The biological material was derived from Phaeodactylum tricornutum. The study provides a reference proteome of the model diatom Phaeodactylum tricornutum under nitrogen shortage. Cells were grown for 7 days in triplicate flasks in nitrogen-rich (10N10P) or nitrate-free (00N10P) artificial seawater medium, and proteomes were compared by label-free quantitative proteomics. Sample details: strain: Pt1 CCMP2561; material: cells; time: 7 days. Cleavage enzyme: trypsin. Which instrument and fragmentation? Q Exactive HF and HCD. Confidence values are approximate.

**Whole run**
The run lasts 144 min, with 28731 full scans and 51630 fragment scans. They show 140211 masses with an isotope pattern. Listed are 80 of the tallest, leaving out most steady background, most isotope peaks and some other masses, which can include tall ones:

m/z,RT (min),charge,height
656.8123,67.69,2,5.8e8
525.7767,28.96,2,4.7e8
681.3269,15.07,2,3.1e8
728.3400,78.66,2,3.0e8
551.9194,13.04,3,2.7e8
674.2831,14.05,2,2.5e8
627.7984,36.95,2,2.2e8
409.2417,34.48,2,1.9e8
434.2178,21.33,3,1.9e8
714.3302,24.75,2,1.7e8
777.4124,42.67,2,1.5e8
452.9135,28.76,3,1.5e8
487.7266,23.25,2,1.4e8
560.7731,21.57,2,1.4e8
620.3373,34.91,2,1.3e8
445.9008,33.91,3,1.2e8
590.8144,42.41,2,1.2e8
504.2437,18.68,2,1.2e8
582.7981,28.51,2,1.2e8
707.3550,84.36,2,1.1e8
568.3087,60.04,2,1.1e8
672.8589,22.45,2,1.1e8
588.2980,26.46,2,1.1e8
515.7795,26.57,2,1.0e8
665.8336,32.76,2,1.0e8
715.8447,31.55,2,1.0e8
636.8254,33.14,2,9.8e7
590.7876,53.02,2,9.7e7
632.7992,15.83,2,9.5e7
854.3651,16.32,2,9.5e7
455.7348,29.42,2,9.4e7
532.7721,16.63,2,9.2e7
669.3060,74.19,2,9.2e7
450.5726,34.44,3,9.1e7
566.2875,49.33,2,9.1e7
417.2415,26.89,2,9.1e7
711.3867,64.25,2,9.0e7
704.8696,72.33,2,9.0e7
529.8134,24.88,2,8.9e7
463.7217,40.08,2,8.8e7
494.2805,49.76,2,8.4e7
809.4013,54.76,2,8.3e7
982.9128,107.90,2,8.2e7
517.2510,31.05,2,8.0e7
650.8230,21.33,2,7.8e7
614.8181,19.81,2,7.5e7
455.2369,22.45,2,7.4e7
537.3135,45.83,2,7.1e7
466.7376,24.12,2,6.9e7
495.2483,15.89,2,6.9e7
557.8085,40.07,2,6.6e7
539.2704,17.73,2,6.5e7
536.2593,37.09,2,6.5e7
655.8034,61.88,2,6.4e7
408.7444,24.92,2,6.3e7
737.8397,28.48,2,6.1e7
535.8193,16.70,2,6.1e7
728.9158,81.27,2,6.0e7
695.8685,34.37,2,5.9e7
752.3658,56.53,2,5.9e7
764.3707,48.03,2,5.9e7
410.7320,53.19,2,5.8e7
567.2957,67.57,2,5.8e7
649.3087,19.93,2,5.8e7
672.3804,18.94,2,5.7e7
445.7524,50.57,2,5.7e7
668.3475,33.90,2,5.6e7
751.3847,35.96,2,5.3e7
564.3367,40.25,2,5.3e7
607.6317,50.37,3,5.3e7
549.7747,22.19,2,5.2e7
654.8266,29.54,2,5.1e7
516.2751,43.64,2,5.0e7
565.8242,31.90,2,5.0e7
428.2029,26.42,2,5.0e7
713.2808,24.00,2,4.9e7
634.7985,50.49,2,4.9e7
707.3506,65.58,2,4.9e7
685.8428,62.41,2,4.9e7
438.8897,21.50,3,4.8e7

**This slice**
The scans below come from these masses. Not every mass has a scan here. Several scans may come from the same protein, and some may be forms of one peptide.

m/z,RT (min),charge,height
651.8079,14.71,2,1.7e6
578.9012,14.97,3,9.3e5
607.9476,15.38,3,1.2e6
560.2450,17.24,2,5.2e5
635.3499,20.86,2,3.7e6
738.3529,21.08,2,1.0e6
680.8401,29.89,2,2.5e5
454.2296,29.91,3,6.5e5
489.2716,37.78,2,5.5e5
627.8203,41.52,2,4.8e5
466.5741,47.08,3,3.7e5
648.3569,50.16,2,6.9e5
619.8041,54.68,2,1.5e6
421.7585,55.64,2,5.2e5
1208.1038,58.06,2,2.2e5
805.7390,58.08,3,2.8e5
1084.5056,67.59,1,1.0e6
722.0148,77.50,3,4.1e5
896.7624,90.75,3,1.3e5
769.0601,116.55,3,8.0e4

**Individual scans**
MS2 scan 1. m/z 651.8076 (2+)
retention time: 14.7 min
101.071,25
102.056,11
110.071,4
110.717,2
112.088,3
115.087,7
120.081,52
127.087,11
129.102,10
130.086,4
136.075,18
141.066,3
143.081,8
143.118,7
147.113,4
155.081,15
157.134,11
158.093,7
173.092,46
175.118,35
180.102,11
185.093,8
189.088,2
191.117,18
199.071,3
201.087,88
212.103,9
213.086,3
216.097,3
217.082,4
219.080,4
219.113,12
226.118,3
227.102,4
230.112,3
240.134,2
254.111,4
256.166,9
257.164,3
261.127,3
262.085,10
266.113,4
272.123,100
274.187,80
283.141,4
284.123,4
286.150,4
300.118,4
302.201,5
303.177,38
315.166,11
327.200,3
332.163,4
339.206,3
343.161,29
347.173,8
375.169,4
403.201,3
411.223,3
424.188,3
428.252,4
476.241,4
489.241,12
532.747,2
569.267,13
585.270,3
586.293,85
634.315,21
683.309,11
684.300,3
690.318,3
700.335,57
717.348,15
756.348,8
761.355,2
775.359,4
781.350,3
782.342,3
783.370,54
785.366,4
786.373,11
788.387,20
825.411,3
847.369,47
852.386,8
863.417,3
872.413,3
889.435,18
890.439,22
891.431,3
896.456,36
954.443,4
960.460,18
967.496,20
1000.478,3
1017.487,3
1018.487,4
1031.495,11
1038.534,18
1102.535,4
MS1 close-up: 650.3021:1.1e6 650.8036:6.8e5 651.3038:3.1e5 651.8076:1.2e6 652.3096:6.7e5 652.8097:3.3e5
Fragment annotation: {"y1 +R": 175.118, "y2 +Q": 303.177, "y4 +GE": 489.241, "y5 +P": 586.293, "y6 +N": 700.335, "y7 +M[Oxidation]": 847.369, "y7++": 424.188, "y8 +I": 960.460, "y9 +A": 1031.495, "y10 +A": 1102.535, "b2 +AE": 201.087, "b3 +A": 272.123, "b4 +A": 343.161, "y1-NH3": 158.093, "y2-NH3": 286.150, "y5-NH3": 569.267, "y6-NH3": 683.309, "y7-CH4SO": 783.370, "y8-CH4SO": 896.456, "y9-CH4SO": 967.496, "y10-CH4SO": 1038.534, "b3-H2O": 254.111, "b6-H2O": 585.270, "a2": 173.092, "a4": 315.166, "internal AA-CO": 115.087, "internal PG-CO": 127.087, "internal AA": 143.081, "internal PG": 155.081, "internal NP": 212.103, "internal AAI": 256.166, "internal IM[Oxidation]": 261.127, "internal M[Oxidation]N": 262.085, "internal PGE-H2O": 266.113, "internal PGE": 284.123, "internal AIM[Oxidation]": 332.163, "internal IM[Oxidation]N": 375.169, "internal AAIM[Oxidation]": 403.201, "imm. Q": 101.071, "imm. E": 102.056, "imm. R-NH3": 112.088}
Candidates, best first:
1) AEAAIM[Oxidation]NPGEQR (99%)
Protein: Clathrin heavy chain (CHC, B7G4Y3)
Looks chimeric with: FAQTAM[Oxidation]GTSDVR, charge 2, m/z 650.30; its peaks: b2 219.113, y2 274.187, b3 347.173, y6 634.315, y7 781.350, y8 852.386

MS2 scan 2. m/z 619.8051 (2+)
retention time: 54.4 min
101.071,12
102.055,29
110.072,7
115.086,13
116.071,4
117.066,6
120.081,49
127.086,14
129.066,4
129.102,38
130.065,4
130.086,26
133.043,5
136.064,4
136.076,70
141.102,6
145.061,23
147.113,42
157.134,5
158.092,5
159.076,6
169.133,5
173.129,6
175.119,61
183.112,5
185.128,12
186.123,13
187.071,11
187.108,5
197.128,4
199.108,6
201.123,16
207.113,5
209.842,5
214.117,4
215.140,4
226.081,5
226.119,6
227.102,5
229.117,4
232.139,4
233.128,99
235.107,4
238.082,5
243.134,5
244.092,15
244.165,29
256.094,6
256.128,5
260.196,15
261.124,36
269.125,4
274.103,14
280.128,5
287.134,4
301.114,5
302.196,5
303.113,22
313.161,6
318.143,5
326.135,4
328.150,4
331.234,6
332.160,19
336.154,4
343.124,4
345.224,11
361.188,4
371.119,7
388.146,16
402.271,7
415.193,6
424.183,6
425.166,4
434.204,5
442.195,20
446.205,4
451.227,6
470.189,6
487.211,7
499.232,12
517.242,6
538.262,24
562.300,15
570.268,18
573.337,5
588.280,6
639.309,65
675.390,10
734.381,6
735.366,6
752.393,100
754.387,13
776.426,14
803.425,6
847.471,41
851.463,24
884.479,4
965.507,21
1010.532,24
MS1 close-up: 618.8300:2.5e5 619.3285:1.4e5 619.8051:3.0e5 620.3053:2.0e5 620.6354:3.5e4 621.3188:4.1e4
Fragment annotation: {"y1 +R": 175.119, "y3 +FE": 451.227, "y4 +S": 538.262, "y5 +T": 639.309, "y6 +L": 752.393, "y7 +V": 851.463, "y8 +N": 965.507, "b2 +SG": 145.061, "b3 +E": 274.103, "b4 +N": 388.146, "b5 +V": 487.211, "y1-NH3": 158.092, "y2-NH3": 287.134, "y3-NH3": 434.204, "y6-H2O": 734.381, "y6-NH3": 735.366, "b3-H2O": 256.094, "b4-NH3": 371.119, "b5-NH3": 470.189, "a2": 117.066, "internal GEN": 301.114, "internal TSF-H2O": 318.143, "internal TSF": 336.154, "imm. E": 102.055, "imm. F": 120.081}
Candidates, best first:
1) SGENVLTSFER (99%)
Protein: Uncharacterized protein (PTTT1_LOCUS43158, A0A8J9X5V5)
Looks chimeric with: GAPYATIC[Carbamidomethyl]AAIK, charge 2, m/z 618.33; its peaks: b2 129.066, y1 147.113, b3 226.119, y2 260.196, y3 331.234, y4 402.271, y5 562.300, y6 675.390, y8 847.471, y9 1010.532

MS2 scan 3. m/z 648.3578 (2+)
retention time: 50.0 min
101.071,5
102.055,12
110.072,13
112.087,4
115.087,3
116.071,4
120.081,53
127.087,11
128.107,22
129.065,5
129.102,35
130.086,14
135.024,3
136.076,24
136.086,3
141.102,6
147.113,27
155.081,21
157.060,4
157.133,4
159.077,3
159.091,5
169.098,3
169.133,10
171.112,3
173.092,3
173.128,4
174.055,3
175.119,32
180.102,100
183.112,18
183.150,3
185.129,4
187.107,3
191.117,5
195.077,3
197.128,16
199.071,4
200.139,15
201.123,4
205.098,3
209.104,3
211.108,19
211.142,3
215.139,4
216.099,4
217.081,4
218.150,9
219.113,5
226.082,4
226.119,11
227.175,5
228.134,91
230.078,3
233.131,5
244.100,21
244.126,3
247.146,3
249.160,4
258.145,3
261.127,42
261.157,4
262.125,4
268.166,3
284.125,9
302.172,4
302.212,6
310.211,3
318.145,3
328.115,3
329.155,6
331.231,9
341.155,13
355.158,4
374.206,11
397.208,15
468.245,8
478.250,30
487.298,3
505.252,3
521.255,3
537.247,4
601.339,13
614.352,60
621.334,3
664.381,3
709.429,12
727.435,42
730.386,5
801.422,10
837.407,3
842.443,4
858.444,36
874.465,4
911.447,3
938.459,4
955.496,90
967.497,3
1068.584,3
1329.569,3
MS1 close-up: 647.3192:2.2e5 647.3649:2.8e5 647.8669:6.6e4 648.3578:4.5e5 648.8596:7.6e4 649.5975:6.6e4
Fragment annotation: {"y1 +R": 175.119, "y4 +LQA": 487.298, "y5 +N": 601.339, "y6 +E": 730.386, "y7 +A": 801.422, "y8 +G": 858.444, "y9 +P": 955.496, "y9++": 478.250, "y10 +L": 1068.584, "b2 +LN": 228.134, "y9-NH3": 938.459, "b2-NH3": 211.108, "a2": 200.139, "internal PGA": 226.119, "internal LPG": 268.166, "imm. Q": 101.071, "imm. E": 102.055, "imm. R-NH3": 112.087}
Candidates, best first:
1) LNLPGAENLQAR (99%)
Protein: Clathrin heavy chain (CHC, B7G4Y3)

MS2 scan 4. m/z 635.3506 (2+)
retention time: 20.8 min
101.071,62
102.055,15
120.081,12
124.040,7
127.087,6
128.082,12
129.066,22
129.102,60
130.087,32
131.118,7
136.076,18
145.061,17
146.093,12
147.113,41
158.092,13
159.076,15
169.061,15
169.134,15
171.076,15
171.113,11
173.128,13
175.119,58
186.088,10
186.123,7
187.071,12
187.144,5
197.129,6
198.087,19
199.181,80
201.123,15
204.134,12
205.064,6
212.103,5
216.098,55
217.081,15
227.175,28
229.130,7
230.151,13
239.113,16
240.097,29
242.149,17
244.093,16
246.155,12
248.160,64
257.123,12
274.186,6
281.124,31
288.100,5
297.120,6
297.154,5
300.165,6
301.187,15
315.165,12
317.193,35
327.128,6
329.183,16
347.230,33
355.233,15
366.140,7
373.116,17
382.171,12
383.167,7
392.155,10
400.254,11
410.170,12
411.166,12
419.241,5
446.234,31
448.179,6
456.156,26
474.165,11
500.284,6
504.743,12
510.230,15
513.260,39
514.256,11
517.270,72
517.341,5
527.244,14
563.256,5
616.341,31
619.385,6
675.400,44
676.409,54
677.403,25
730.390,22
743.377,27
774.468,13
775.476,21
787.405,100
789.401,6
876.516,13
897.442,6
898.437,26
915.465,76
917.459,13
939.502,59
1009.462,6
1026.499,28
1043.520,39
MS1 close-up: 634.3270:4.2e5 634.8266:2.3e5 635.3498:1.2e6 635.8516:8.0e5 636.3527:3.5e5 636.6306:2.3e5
Fragment annotation: {"y1 +R": 175.119, "y2 +A": 246.155, "y3 +A": 317.193, "y4 +E": 446.234, "y5 +A": 517.270, "y6 +V": 616.341, "y7 +N": 730.390, "y8 +G": 787.405, "y9 +Q": 915.465, "y10 +Q": 1043.520, "b2 +LL": 227.175, "b3 +Q": 355.233, "y1-NH3": 158.092, "y2-NH3": 229.130, "y3-NH3": 300.165, "y9-H2O": 897.442, "y9-NH3": 898.437, "y10-NH3": 1026.499, "y10-H2O++": 513.260, "a2": 199.181, "imm. Q": 101.071, "imm. E": 102.055}
Candidates, best first:
1) LLQQGNVAEAAR (99%)
Protein: Clathrin heavy chain (CHC, B7G4Y3)

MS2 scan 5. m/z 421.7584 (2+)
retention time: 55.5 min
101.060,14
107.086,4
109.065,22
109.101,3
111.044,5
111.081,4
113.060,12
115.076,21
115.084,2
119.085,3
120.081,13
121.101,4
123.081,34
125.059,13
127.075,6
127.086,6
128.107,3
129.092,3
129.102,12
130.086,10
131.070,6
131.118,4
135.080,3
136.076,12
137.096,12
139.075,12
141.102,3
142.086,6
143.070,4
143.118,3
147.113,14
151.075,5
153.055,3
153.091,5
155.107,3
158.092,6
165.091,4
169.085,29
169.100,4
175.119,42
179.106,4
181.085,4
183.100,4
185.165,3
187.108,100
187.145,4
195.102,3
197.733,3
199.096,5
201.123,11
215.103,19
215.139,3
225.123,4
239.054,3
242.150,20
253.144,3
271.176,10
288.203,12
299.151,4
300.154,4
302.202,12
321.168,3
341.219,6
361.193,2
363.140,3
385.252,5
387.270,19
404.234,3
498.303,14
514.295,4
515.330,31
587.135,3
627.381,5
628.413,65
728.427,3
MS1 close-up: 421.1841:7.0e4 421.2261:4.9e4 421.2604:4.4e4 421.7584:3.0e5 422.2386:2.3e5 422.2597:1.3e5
Fragment annotation: {"y1 +R": 175.119, "y2 +L": 288.203, "y3 +V": 387.270, "y4 +Q": 515.330, "y5 +L": 628.413, "b2 +DV": 215.103, "y1-NH3": 158.092, "y2-NH3": 271.176, "y4-NH3": 498.303, "a2": 187.108, "internal LQ": 242.150, "internal VLQ": 341.219}
Candidates, best first:
1) DVLQVLR (95%)
Protein: Uncharacterized protein (PHATRDRAFT_44332, B7FTR2)

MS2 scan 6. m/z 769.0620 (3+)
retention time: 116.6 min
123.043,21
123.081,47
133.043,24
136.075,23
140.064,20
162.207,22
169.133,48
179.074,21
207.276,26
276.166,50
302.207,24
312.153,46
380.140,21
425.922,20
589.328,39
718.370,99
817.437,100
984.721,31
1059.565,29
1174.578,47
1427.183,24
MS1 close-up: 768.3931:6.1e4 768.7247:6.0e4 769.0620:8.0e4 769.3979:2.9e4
Fragment annotation: {"y2 +TR": 276.166, "y5 +IAE": 589.328, "y6 +E": 718.370, "y7 +V": 817.437, "y9 +EL": 1059.565, "internal PVD": 312.153, "imm. C(cam)": 133.043}
Candidates, best first:
1) LLM[Oxidation]AVGTAC[Carbamidomethyl]PVDELVEIAETR at M+2 (90%)
Protein: Clathrin heavy chain (CHC, B7G4Y3)

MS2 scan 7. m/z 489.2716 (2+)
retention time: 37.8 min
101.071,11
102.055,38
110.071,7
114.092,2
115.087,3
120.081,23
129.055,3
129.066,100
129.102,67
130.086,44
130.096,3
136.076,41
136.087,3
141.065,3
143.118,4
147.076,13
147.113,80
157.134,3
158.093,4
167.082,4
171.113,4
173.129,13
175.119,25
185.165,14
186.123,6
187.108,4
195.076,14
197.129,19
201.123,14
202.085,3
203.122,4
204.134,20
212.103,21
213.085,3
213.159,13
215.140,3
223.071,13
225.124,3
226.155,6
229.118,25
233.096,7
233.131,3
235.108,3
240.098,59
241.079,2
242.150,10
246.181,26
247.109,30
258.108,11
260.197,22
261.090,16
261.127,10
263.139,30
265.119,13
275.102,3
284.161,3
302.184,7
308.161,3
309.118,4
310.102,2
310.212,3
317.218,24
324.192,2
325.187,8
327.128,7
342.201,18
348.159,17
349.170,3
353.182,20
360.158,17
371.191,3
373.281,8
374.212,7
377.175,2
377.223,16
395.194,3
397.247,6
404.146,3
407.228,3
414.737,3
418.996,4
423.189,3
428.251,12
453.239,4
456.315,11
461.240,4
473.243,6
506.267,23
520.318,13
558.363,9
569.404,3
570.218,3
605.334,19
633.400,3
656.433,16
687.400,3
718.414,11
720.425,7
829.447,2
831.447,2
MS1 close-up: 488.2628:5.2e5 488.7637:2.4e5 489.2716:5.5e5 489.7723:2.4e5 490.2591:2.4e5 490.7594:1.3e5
Fragment annotation: {"y1 +K": 147.113, "y2 +L": 260.197, "y3 +L": 373.281, "y4 +M[Oxidation]": 520.318, "y5 +I": 633.400, "y6 +S": 720.425, "b2 +EQ": 258.108, "y1-H2O": 129.102, "y1-NH3": 130.086, "y4-CH4SO": 456.315, "y5-CH4SO": 569.404, "y6-CH4SO": 656.433, "b2-H2O": 240.098, "b2-NH3": 241.079, "b3-H2O": 327.128, "a1": 102.055, "internal SIM[Oxidation]": 348.159, "internal IM[Oxidation]L": 374.212, "internal SIM[Oxidation]L": 461.240, "imm. Q": 101.071}
Candidates, best first:
1) EQSIM[Oxidation]LLK (99%)
Protein: Clathrin heavy chain (CHC, B7G4Y3)

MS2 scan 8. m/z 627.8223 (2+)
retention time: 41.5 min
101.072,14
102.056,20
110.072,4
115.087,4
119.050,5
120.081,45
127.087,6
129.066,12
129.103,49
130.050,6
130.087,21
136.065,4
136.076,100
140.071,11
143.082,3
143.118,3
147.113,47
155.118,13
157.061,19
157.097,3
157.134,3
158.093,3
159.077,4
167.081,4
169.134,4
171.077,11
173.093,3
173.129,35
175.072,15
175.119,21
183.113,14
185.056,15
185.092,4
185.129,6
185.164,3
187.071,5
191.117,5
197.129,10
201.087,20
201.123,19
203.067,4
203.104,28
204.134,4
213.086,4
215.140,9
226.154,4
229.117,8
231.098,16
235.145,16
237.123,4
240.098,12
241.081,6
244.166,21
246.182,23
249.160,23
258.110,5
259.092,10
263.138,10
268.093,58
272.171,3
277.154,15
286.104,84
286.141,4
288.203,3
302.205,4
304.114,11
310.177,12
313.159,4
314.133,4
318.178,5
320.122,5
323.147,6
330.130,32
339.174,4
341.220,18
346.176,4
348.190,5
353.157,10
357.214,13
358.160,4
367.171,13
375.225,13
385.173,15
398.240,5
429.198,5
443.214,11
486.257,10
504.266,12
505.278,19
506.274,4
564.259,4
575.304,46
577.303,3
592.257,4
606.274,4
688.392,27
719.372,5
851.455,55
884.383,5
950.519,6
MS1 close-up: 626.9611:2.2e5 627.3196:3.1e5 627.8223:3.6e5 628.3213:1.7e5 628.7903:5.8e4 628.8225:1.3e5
Fragment annotation: {"y1 +K": 147.113, "y2 +V": 246.182, "y3 +E": 375.225, "y4 +E": 504.266, "y5 +A": 575.304, "y6 +I": 688.392, "y7 +Y": 851.455, "y8 +V": 950.519, "b2 +DS": 203.067, "b3 +T": 304.114, "y1-H2O": 129.103, "y1-NH3": 130.087, "y3-H2O": 357.214, "y4-H2O": 486.257, "b2-H2O": 185.056, "b3-H2O": 286.104, "b4-H2O": 385.173, "a2": 175.072, "internal AEE": 330.130, "internal YIA": 348.190, "internal EEV": 358.160, "internal AEEV": 429.198, "internal IAEE": 443.214, "imm. E": 102.056, "imm. Y": 136.076}
Candidates, best first:
1) DSTVYIAEEVK at M+1 (99%)
Protein: Clathrin heavy chain (CHC, B7G4Y3)

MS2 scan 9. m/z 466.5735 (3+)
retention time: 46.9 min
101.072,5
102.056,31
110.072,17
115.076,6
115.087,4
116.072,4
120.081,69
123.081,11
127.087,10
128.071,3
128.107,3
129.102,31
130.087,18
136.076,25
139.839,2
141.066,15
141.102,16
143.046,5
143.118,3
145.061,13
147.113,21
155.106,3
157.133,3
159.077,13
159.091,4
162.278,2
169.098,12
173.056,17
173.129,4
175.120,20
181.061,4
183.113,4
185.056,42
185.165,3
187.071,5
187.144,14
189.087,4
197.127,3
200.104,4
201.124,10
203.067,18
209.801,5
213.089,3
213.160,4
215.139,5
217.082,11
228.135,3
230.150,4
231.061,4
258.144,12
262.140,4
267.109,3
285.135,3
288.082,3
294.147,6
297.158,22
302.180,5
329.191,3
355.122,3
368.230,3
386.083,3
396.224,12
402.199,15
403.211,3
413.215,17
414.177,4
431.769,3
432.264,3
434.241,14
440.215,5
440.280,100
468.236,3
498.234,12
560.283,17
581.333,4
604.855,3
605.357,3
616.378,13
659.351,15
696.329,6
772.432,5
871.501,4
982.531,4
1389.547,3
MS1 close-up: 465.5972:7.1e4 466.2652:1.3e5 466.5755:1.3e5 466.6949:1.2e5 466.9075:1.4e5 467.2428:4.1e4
Fragment annotation: {"y1 +K": 147.113, "y3 +HE": 413.215, "y4 +F": 560.283, "y5 +V": 659.351, "y6 +I": 772.432, "y7 +V": 871.501, "b2 +DD": 231.061, "y1-H2O": 129.102, "y1-NH3": 130.087, "y2-H2O": 258.144, "y8-NH3": 982.531, "a2": 203.067, "internal PAQ": 297.158, "internal PAQV": 396.224, "internal FHE": 414.177, "imm. Q": 101.072, "imm. E": 102.056, "imm. H": 110.072, "imm. F": 120.081}
Candidates, best first:
1) DDPAQVIVFHEK (99%)
Protein: Clathrin heavy chain (CHC, B7G4Y3)

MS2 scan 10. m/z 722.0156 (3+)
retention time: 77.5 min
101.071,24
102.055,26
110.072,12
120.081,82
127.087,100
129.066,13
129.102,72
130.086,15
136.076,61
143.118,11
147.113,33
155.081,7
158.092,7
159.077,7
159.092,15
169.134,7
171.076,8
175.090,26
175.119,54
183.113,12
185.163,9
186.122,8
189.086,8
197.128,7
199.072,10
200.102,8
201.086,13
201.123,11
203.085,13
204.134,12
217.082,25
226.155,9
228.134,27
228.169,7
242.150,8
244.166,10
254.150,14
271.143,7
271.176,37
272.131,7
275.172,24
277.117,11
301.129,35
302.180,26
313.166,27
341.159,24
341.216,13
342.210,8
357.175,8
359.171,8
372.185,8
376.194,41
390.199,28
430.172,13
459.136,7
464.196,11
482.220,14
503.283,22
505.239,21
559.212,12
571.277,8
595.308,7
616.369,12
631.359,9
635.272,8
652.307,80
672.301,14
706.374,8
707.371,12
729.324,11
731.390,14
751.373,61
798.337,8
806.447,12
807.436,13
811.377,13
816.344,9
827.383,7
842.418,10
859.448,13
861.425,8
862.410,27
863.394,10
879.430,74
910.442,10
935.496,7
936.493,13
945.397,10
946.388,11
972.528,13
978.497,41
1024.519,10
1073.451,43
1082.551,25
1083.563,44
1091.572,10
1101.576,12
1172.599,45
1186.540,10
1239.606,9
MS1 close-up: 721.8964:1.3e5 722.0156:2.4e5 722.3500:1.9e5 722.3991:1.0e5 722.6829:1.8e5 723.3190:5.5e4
Fragment annotation: {"y1 +R": 175.119, "y3 +SN": 376.194, "y4 +E": 505.239, "y5 +F": 652.307, "y6 +V": 751.373, "y7 +Q": 879.430, "y8 +V": 978.497, "y9 +L": 1091.572, "b2 +YH": 301.129, "b3 +E": 430.172, "b4 +E": 559.212, "b5 +L": 672.301, "b6 +G": 729.324, "b7 +S": 816.344, "b8 +E": 945.397, "b9 +Q": 1073.451, "b10 +L": 1186.540, "y1-NH3": 158.092, "y2-NH3": 272.131, "y3-NH3": 359.171, "y5-NH3": 635.272, "y7-H2O": 861.425, "y7-NH3": 862.410, "b7-H2O": 798.337, "b8-H2O++": 464.196, "internal QLV": 341.216, "imm. Q": 101.071, "imm. E": 102.055, "imm. H": 110.072, "imm. F": 120.081, "imm. Y": 136.076}
Candidates, best first:
1) YHEELGSEQLVQVFESNR (99%)
Protein: Clathrin heavy chain (CHC, B7G4Y3)

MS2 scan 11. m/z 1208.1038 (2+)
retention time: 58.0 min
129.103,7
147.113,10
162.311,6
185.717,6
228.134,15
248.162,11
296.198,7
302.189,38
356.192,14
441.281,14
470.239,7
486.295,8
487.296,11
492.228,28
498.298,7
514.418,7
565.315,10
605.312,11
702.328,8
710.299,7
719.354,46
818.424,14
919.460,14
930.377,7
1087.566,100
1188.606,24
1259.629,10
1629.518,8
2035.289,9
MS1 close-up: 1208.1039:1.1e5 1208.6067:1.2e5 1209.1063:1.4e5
Fragment annotation: {"y1 +K": 147.113, "y2 +T": 248.162, "y4 +DE": 492.228, "y5 +L": 605.312, "y6 +N": 719.354, "y7 +V": 818.424, "y8 +T": 919.460, "y10 +PA": 1087.566, "y11 +T": 1188.606, "y12 +A": 1259.629, "b3 +GGI": 228.134, "b5 +AG": 356.192, "y1-H2O": 129.103, "y6-NH3": 702.328, "b8-H2O": 565.315}
Candidates, best first:
1) GGIAGLGGPSGGTSSATPATVNLDETK (90%)
Protein: Uncharacterized protein (PTTT1_LOCUS43158, A0A8J9X5V5)

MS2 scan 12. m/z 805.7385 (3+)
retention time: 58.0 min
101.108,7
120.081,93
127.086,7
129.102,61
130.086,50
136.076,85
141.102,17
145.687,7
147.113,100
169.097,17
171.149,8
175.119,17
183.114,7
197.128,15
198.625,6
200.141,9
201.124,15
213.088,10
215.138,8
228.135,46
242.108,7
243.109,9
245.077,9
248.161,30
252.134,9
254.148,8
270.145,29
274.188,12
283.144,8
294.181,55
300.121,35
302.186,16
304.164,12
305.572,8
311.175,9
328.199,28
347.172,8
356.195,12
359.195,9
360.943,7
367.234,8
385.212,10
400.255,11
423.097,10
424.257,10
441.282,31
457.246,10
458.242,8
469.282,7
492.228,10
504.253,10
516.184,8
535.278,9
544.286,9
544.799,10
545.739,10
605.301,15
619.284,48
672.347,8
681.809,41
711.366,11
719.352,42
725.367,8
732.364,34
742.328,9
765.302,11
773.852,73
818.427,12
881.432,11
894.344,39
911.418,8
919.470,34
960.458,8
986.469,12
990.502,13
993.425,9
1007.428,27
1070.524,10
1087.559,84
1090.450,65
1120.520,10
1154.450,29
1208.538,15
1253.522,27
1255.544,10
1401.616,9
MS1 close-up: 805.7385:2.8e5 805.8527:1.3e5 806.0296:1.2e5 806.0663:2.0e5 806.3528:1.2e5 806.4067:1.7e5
The same neutral mass as scan 11, at another charge and at about the same time. The peaks in common include scan 11's b5, y1, y2, y4, y6, y7, y8 and y10.
Fragment annotation: {"y1 +K": 147.113, "y2 +T": 248.161, "y4 +DE": 492.228, "y6 +NL": 719.352, "y7 +V": 818.427, "y8 +T": 919.470, "y9 +A": 990.502, "y10 +P": 1087.559, "y10++": 544.286, "b3 +GGI": 228.135, "b5 +AG": 356.195, "b6 +L": 469.282, "b12": 881.432, "y1-H2O": 129.102, "y1-NH3": 130.086, "y3-H2O": 359.195, "y10-NH3": 1070.524, "y10-H2O++": 535.278, "a3": 200.141, "a5": 328.199, "a6": 441.282, "internal ATP-H2O": 252.134, "internal ATP": 270.145, "imm. K": 101.108}
Candidates, best first:
1) GGIAGLGGPSGGTSSATPATVNLDETK (90%)
Protein: Uncharacterized protein (PTTT1_LOCUS43158, A0A8J9X5V5)
Looks chimeric with: ARFEDLC[Carbamidomethyl]M[Oxidation]DYFK, charge 2, m/z 805.85; its peaks: y2 294.181, y3 457.246, b4 504.253, b5 619.284, b6 732.364

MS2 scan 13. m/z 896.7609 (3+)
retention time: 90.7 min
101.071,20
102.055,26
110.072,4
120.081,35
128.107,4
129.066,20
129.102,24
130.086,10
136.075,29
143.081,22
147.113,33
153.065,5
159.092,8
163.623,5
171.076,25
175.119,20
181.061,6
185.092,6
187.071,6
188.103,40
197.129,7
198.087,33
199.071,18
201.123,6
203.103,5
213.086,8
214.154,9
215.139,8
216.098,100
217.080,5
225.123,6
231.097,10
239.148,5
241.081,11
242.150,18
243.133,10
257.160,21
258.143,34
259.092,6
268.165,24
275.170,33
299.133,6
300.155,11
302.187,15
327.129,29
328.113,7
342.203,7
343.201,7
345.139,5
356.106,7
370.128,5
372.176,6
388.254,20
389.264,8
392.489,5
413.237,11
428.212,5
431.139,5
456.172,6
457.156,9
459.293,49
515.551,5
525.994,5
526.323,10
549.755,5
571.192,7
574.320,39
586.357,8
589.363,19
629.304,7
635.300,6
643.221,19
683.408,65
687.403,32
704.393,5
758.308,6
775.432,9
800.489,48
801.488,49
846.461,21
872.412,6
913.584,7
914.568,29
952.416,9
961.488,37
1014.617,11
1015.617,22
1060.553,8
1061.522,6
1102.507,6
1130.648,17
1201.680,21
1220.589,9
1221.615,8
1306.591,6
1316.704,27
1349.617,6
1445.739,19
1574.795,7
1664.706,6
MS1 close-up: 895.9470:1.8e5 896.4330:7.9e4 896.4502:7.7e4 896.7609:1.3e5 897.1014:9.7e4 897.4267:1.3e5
Fragment annotation: {"y1 +R": 175.119, "y5": 589.363, "y6 +D": 704.393, "y7 +A": 775.432, "y8 +A": 846.461, "y9 +D": 961.488, "y10 +V": 1060.553, "y11 +C[Carbamidomethyl]": 1220.589, "y12 +E": 1349.617, "b2 +QL": 242.150, "b2-NH3": 225.123, "b8-NH3": 952.416, "a1": 101.071, "a2": 214.154, "imm. E": 102.055, "imm. H": 110.072, "imm. F": 120.081}
Candidates, best first:
1) QLQGEFHEIQQEC[Carbamidomethyl]VDAADLLTSR at M+1 (45%)
2) Q[Deamidated]LQGEFHEIQQEC[Carbamidomethyl]VDAADLLTSR (25%)
3) QLQ[Deamidated]GEFHEIQQEC[Carbamidomethyl]VDAADLLTSR (15%)
Protein: Uncharacterized protein (PHATRDRAFT_44332, B7FTR2)

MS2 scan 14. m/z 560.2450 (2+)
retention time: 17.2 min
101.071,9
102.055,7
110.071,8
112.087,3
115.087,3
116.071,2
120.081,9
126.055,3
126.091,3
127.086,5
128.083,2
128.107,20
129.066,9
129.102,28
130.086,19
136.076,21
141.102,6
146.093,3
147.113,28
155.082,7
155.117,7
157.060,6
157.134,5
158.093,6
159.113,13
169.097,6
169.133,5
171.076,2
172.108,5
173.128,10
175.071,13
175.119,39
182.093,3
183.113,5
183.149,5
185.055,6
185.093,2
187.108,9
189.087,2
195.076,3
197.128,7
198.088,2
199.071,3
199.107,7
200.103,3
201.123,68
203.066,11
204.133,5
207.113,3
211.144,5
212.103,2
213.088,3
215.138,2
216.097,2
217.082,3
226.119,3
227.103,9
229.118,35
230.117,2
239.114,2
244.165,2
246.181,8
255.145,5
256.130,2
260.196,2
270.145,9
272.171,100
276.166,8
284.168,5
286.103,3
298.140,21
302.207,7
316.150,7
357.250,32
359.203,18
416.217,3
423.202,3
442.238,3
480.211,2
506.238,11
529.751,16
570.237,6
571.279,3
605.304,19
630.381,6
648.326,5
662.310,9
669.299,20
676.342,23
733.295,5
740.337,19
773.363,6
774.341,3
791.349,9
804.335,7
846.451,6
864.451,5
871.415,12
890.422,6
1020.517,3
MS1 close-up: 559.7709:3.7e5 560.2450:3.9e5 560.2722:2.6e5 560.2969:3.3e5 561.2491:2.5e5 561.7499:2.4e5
Fragment annotation: {"y1 +R": 175.119, "y2 +T": 276.166, "y3 +M[Oxidation]": 423.202, "y4 +M[Oxidation]": 570.237, "y5 +Y": 733.295, "y6 +A": 804.335, "b2 +DS": 203.066, "b3 +L": 316.150, "y1-NH3": 158.093, "y3-CH4SO": 359.203, "y4-CH4SO": 506.238, "y5-CH4SO": 669.299, "y6-CH4SO": 740.337, "b2-H2O": 185.055, "b3-H2O": 298.140, "a2": 175.071, "imm. R-NH3": 112.087, "imm. Y": 136.076}
Candidates, best first:
1) DSLAYM[Oxidation]M[Oxidation]TR (99%)
Protein: Clathrin heavy chain (CHC, B7G4Y3)

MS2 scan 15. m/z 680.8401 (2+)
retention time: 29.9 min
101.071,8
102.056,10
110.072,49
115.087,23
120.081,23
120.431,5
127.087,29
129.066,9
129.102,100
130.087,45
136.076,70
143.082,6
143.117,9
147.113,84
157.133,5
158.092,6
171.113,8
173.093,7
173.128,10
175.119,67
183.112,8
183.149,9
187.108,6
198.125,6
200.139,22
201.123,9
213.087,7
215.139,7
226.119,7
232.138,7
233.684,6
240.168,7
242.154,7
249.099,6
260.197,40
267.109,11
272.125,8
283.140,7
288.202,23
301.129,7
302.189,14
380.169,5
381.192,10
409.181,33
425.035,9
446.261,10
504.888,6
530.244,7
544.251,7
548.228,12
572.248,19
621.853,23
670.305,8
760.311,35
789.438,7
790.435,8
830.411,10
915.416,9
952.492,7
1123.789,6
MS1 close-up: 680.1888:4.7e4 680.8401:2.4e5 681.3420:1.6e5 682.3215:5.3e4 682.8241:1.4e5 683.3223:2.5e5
Fragment annotation: {"y1 +K": 147.113, "y2 +I": 260.197, "y4 +AD": 446.261, "y7 +TEI": 789.438, "y8 +Y": 952.492, "b2 +AA": 143.082, "b3 +E": 272.125, "b4 +H": 409.181, "b5 +Y": 572.248, "b8 +TEI": 915.416, "y1-H2O": 129.102, "y1-NH3": 130.087, "a2": 115.087, "a4": 381.192, "a5": 544.251, "internal EH-H2O": 249.099, "internal EH": 267.109, "internal HY": 301.129, "imm. E": 102.056, "imm. H": 110.072, "imm. Y": 136.076}
Candidates, best first:
1) AAEHYTEIADIK (99%)
Protein: Clathrin heavy chain (CHC, B7G4Y3)

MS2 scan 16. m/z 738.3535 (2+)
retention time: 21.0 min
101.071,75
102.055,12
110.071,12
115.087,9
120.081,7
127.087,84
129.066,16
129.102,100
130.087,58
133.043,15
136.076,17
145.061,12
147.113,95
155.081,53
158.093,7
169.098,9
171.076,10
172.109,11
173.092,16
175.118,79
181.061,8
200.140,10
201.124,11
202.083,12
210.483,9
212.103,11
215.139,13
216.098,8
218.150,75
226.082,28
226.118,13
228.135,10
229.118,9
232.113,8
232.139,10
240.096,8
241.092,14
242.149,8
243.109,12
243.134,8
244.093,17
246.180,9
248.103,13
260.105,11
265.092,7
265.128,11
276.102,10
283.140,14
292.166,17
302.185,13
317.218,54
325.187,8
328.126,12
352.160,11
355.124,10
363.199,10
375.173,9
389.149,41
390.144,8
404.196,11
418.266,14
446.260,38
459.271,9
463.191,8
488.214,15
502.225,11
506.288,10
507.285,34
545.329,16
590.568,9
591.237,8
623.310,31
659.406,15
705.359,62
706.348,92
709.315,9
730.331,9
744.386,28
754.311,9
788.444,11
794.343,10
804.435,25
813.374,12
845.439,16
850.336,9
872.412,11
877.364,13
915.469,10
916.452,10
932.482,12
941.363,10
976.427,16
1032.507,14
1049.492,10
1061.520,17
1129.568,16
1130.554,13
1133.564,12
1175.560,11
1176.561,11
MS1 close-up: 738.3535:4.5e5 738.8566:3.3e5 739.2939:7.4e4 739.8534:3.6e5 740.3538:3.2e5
Fragment annotation: {"y1 +K": 147.113, "y2 +A": 218.150, "y3 +V": 317.218, "y4 +E": 446.260, "y5 +V": 545.329, "y6 +C[Carbamidomethyl]": 705.359, "y7 +V": 804.435, "y8 +Q": 932.482, "b2 +GP": 155.081, "b3 +Q": 283.140, "y1-H2O": 129.102, "y1-NH3": 130.087, "y2-H2O": 200.140, "y2-NH3": 201.124, "y9-H2O": 1061.520, "y10-CH4SO": 1129.568, "y10-H2O": 1175.560, "b3-H2O": 265.128, "b7-NH3": 754.311, "a2": 127.087, "p-CH4SO++": 706.348, "internal C[Carbamidomethyl]VE": 389.149, "internal QNM[Oxidation]": 390.144, "internal VC[Carbamidomethyl]VE": 488.214, "imm. Q": 101.071, "imm. E": 102.055, "imm. C(cam)": 133.043, "y10-H2O M+1": 1176.561}
Candidates, best first:
1) GPQNM[Oxidation]QVC[Carbamidomethyl]VEVAK (99%)
Protein: Clathrin heavy chain (CHC, B7G4Y3)

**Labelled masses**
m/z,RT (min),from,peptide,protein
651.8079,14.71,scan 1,AEAAIM[Oxidation]NPGEQR,CHC
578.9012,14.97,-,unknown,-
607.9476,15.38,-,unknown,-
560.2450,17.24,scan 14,DSLAYM[Oxidation]M[Oxidation]TR,CHC
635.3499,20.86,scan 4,LLQQGNVAEAAR,CHC
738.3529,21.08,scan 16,GPQNM[Oxidation]QVC[Carbamidomethyl]VEVAK,CHC
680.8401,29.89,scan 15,AAEHYTEIADIK,CHC
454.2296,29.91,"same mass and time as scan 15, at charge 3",AAEHYTEIADIK,CHC
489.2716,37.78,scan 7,EQSIM[Oxidation]LLK,CHC
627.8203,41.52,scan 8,DSTVYIAEEVK at M+1,CHC
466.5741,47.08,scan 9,DDPAQVIVFHEK,CHC
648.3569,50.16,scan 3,LNLPGAENLQAR,CHC
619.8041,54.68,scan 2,SGENVLTSFER,Uncharacterized protein (A0A8J9X5V5)
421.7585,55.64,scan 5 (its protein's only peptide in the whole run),DVLQVLR,Uncharacterized protein (B7FTR2) (rests on one peptide)
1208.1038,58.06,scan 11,GGIAGLGGPSGGTSSATPATVNLDETK,Uncharacterized protein (A0A8J9X5V5)
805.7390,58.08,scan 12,GGIAGLGGPSGGTSSATPATVNLDETK,Uncharacterized protein (A0A8J9X5V5)
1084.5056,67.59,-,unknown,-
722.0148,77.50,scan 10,YHEELGSEQLVQVFESNR,CHC
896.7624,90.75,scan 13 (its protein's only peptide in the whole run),QLQGEFHEIQQEC[Carbamidomethyl]VDAADLLTSR at M+1 (uncertain),Uncharacterized protein (B7FTR2) (rests on one peptide)
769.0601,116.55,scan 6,LLM[Oxidation]AVGTAC[Carbamidomethyl]PVDELVEIAETR at M+2,CHC

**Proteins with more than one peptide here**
- Scans 1, 3, 4, 6, 7, 8, 9, 10, 14, 15 and 16: 11 peptides of Clathrin heavy chain (CHC, B7G4Y3). These scans cover residues 63-74, 207-218, 268-276, 354-365, 370-381, 614-625, 649-656, 662-674, 676-693, 737-747 and 819-839 of its 1702 residues.
- Scans 2, 11 and 12: 2 peptides of Uncharacterized protein (PTTT1_LOCUS43158, A0A8J9X5V5). These scans cover residues 165-175 and 192-218 of its 229 residues.
- Scans 5 and 13: 2 peptides of Uncharacterized protein (PHATRDRAFT_44332, B7FTR2). These scans cover residues 352-374 and 389-395 of its 778 residues.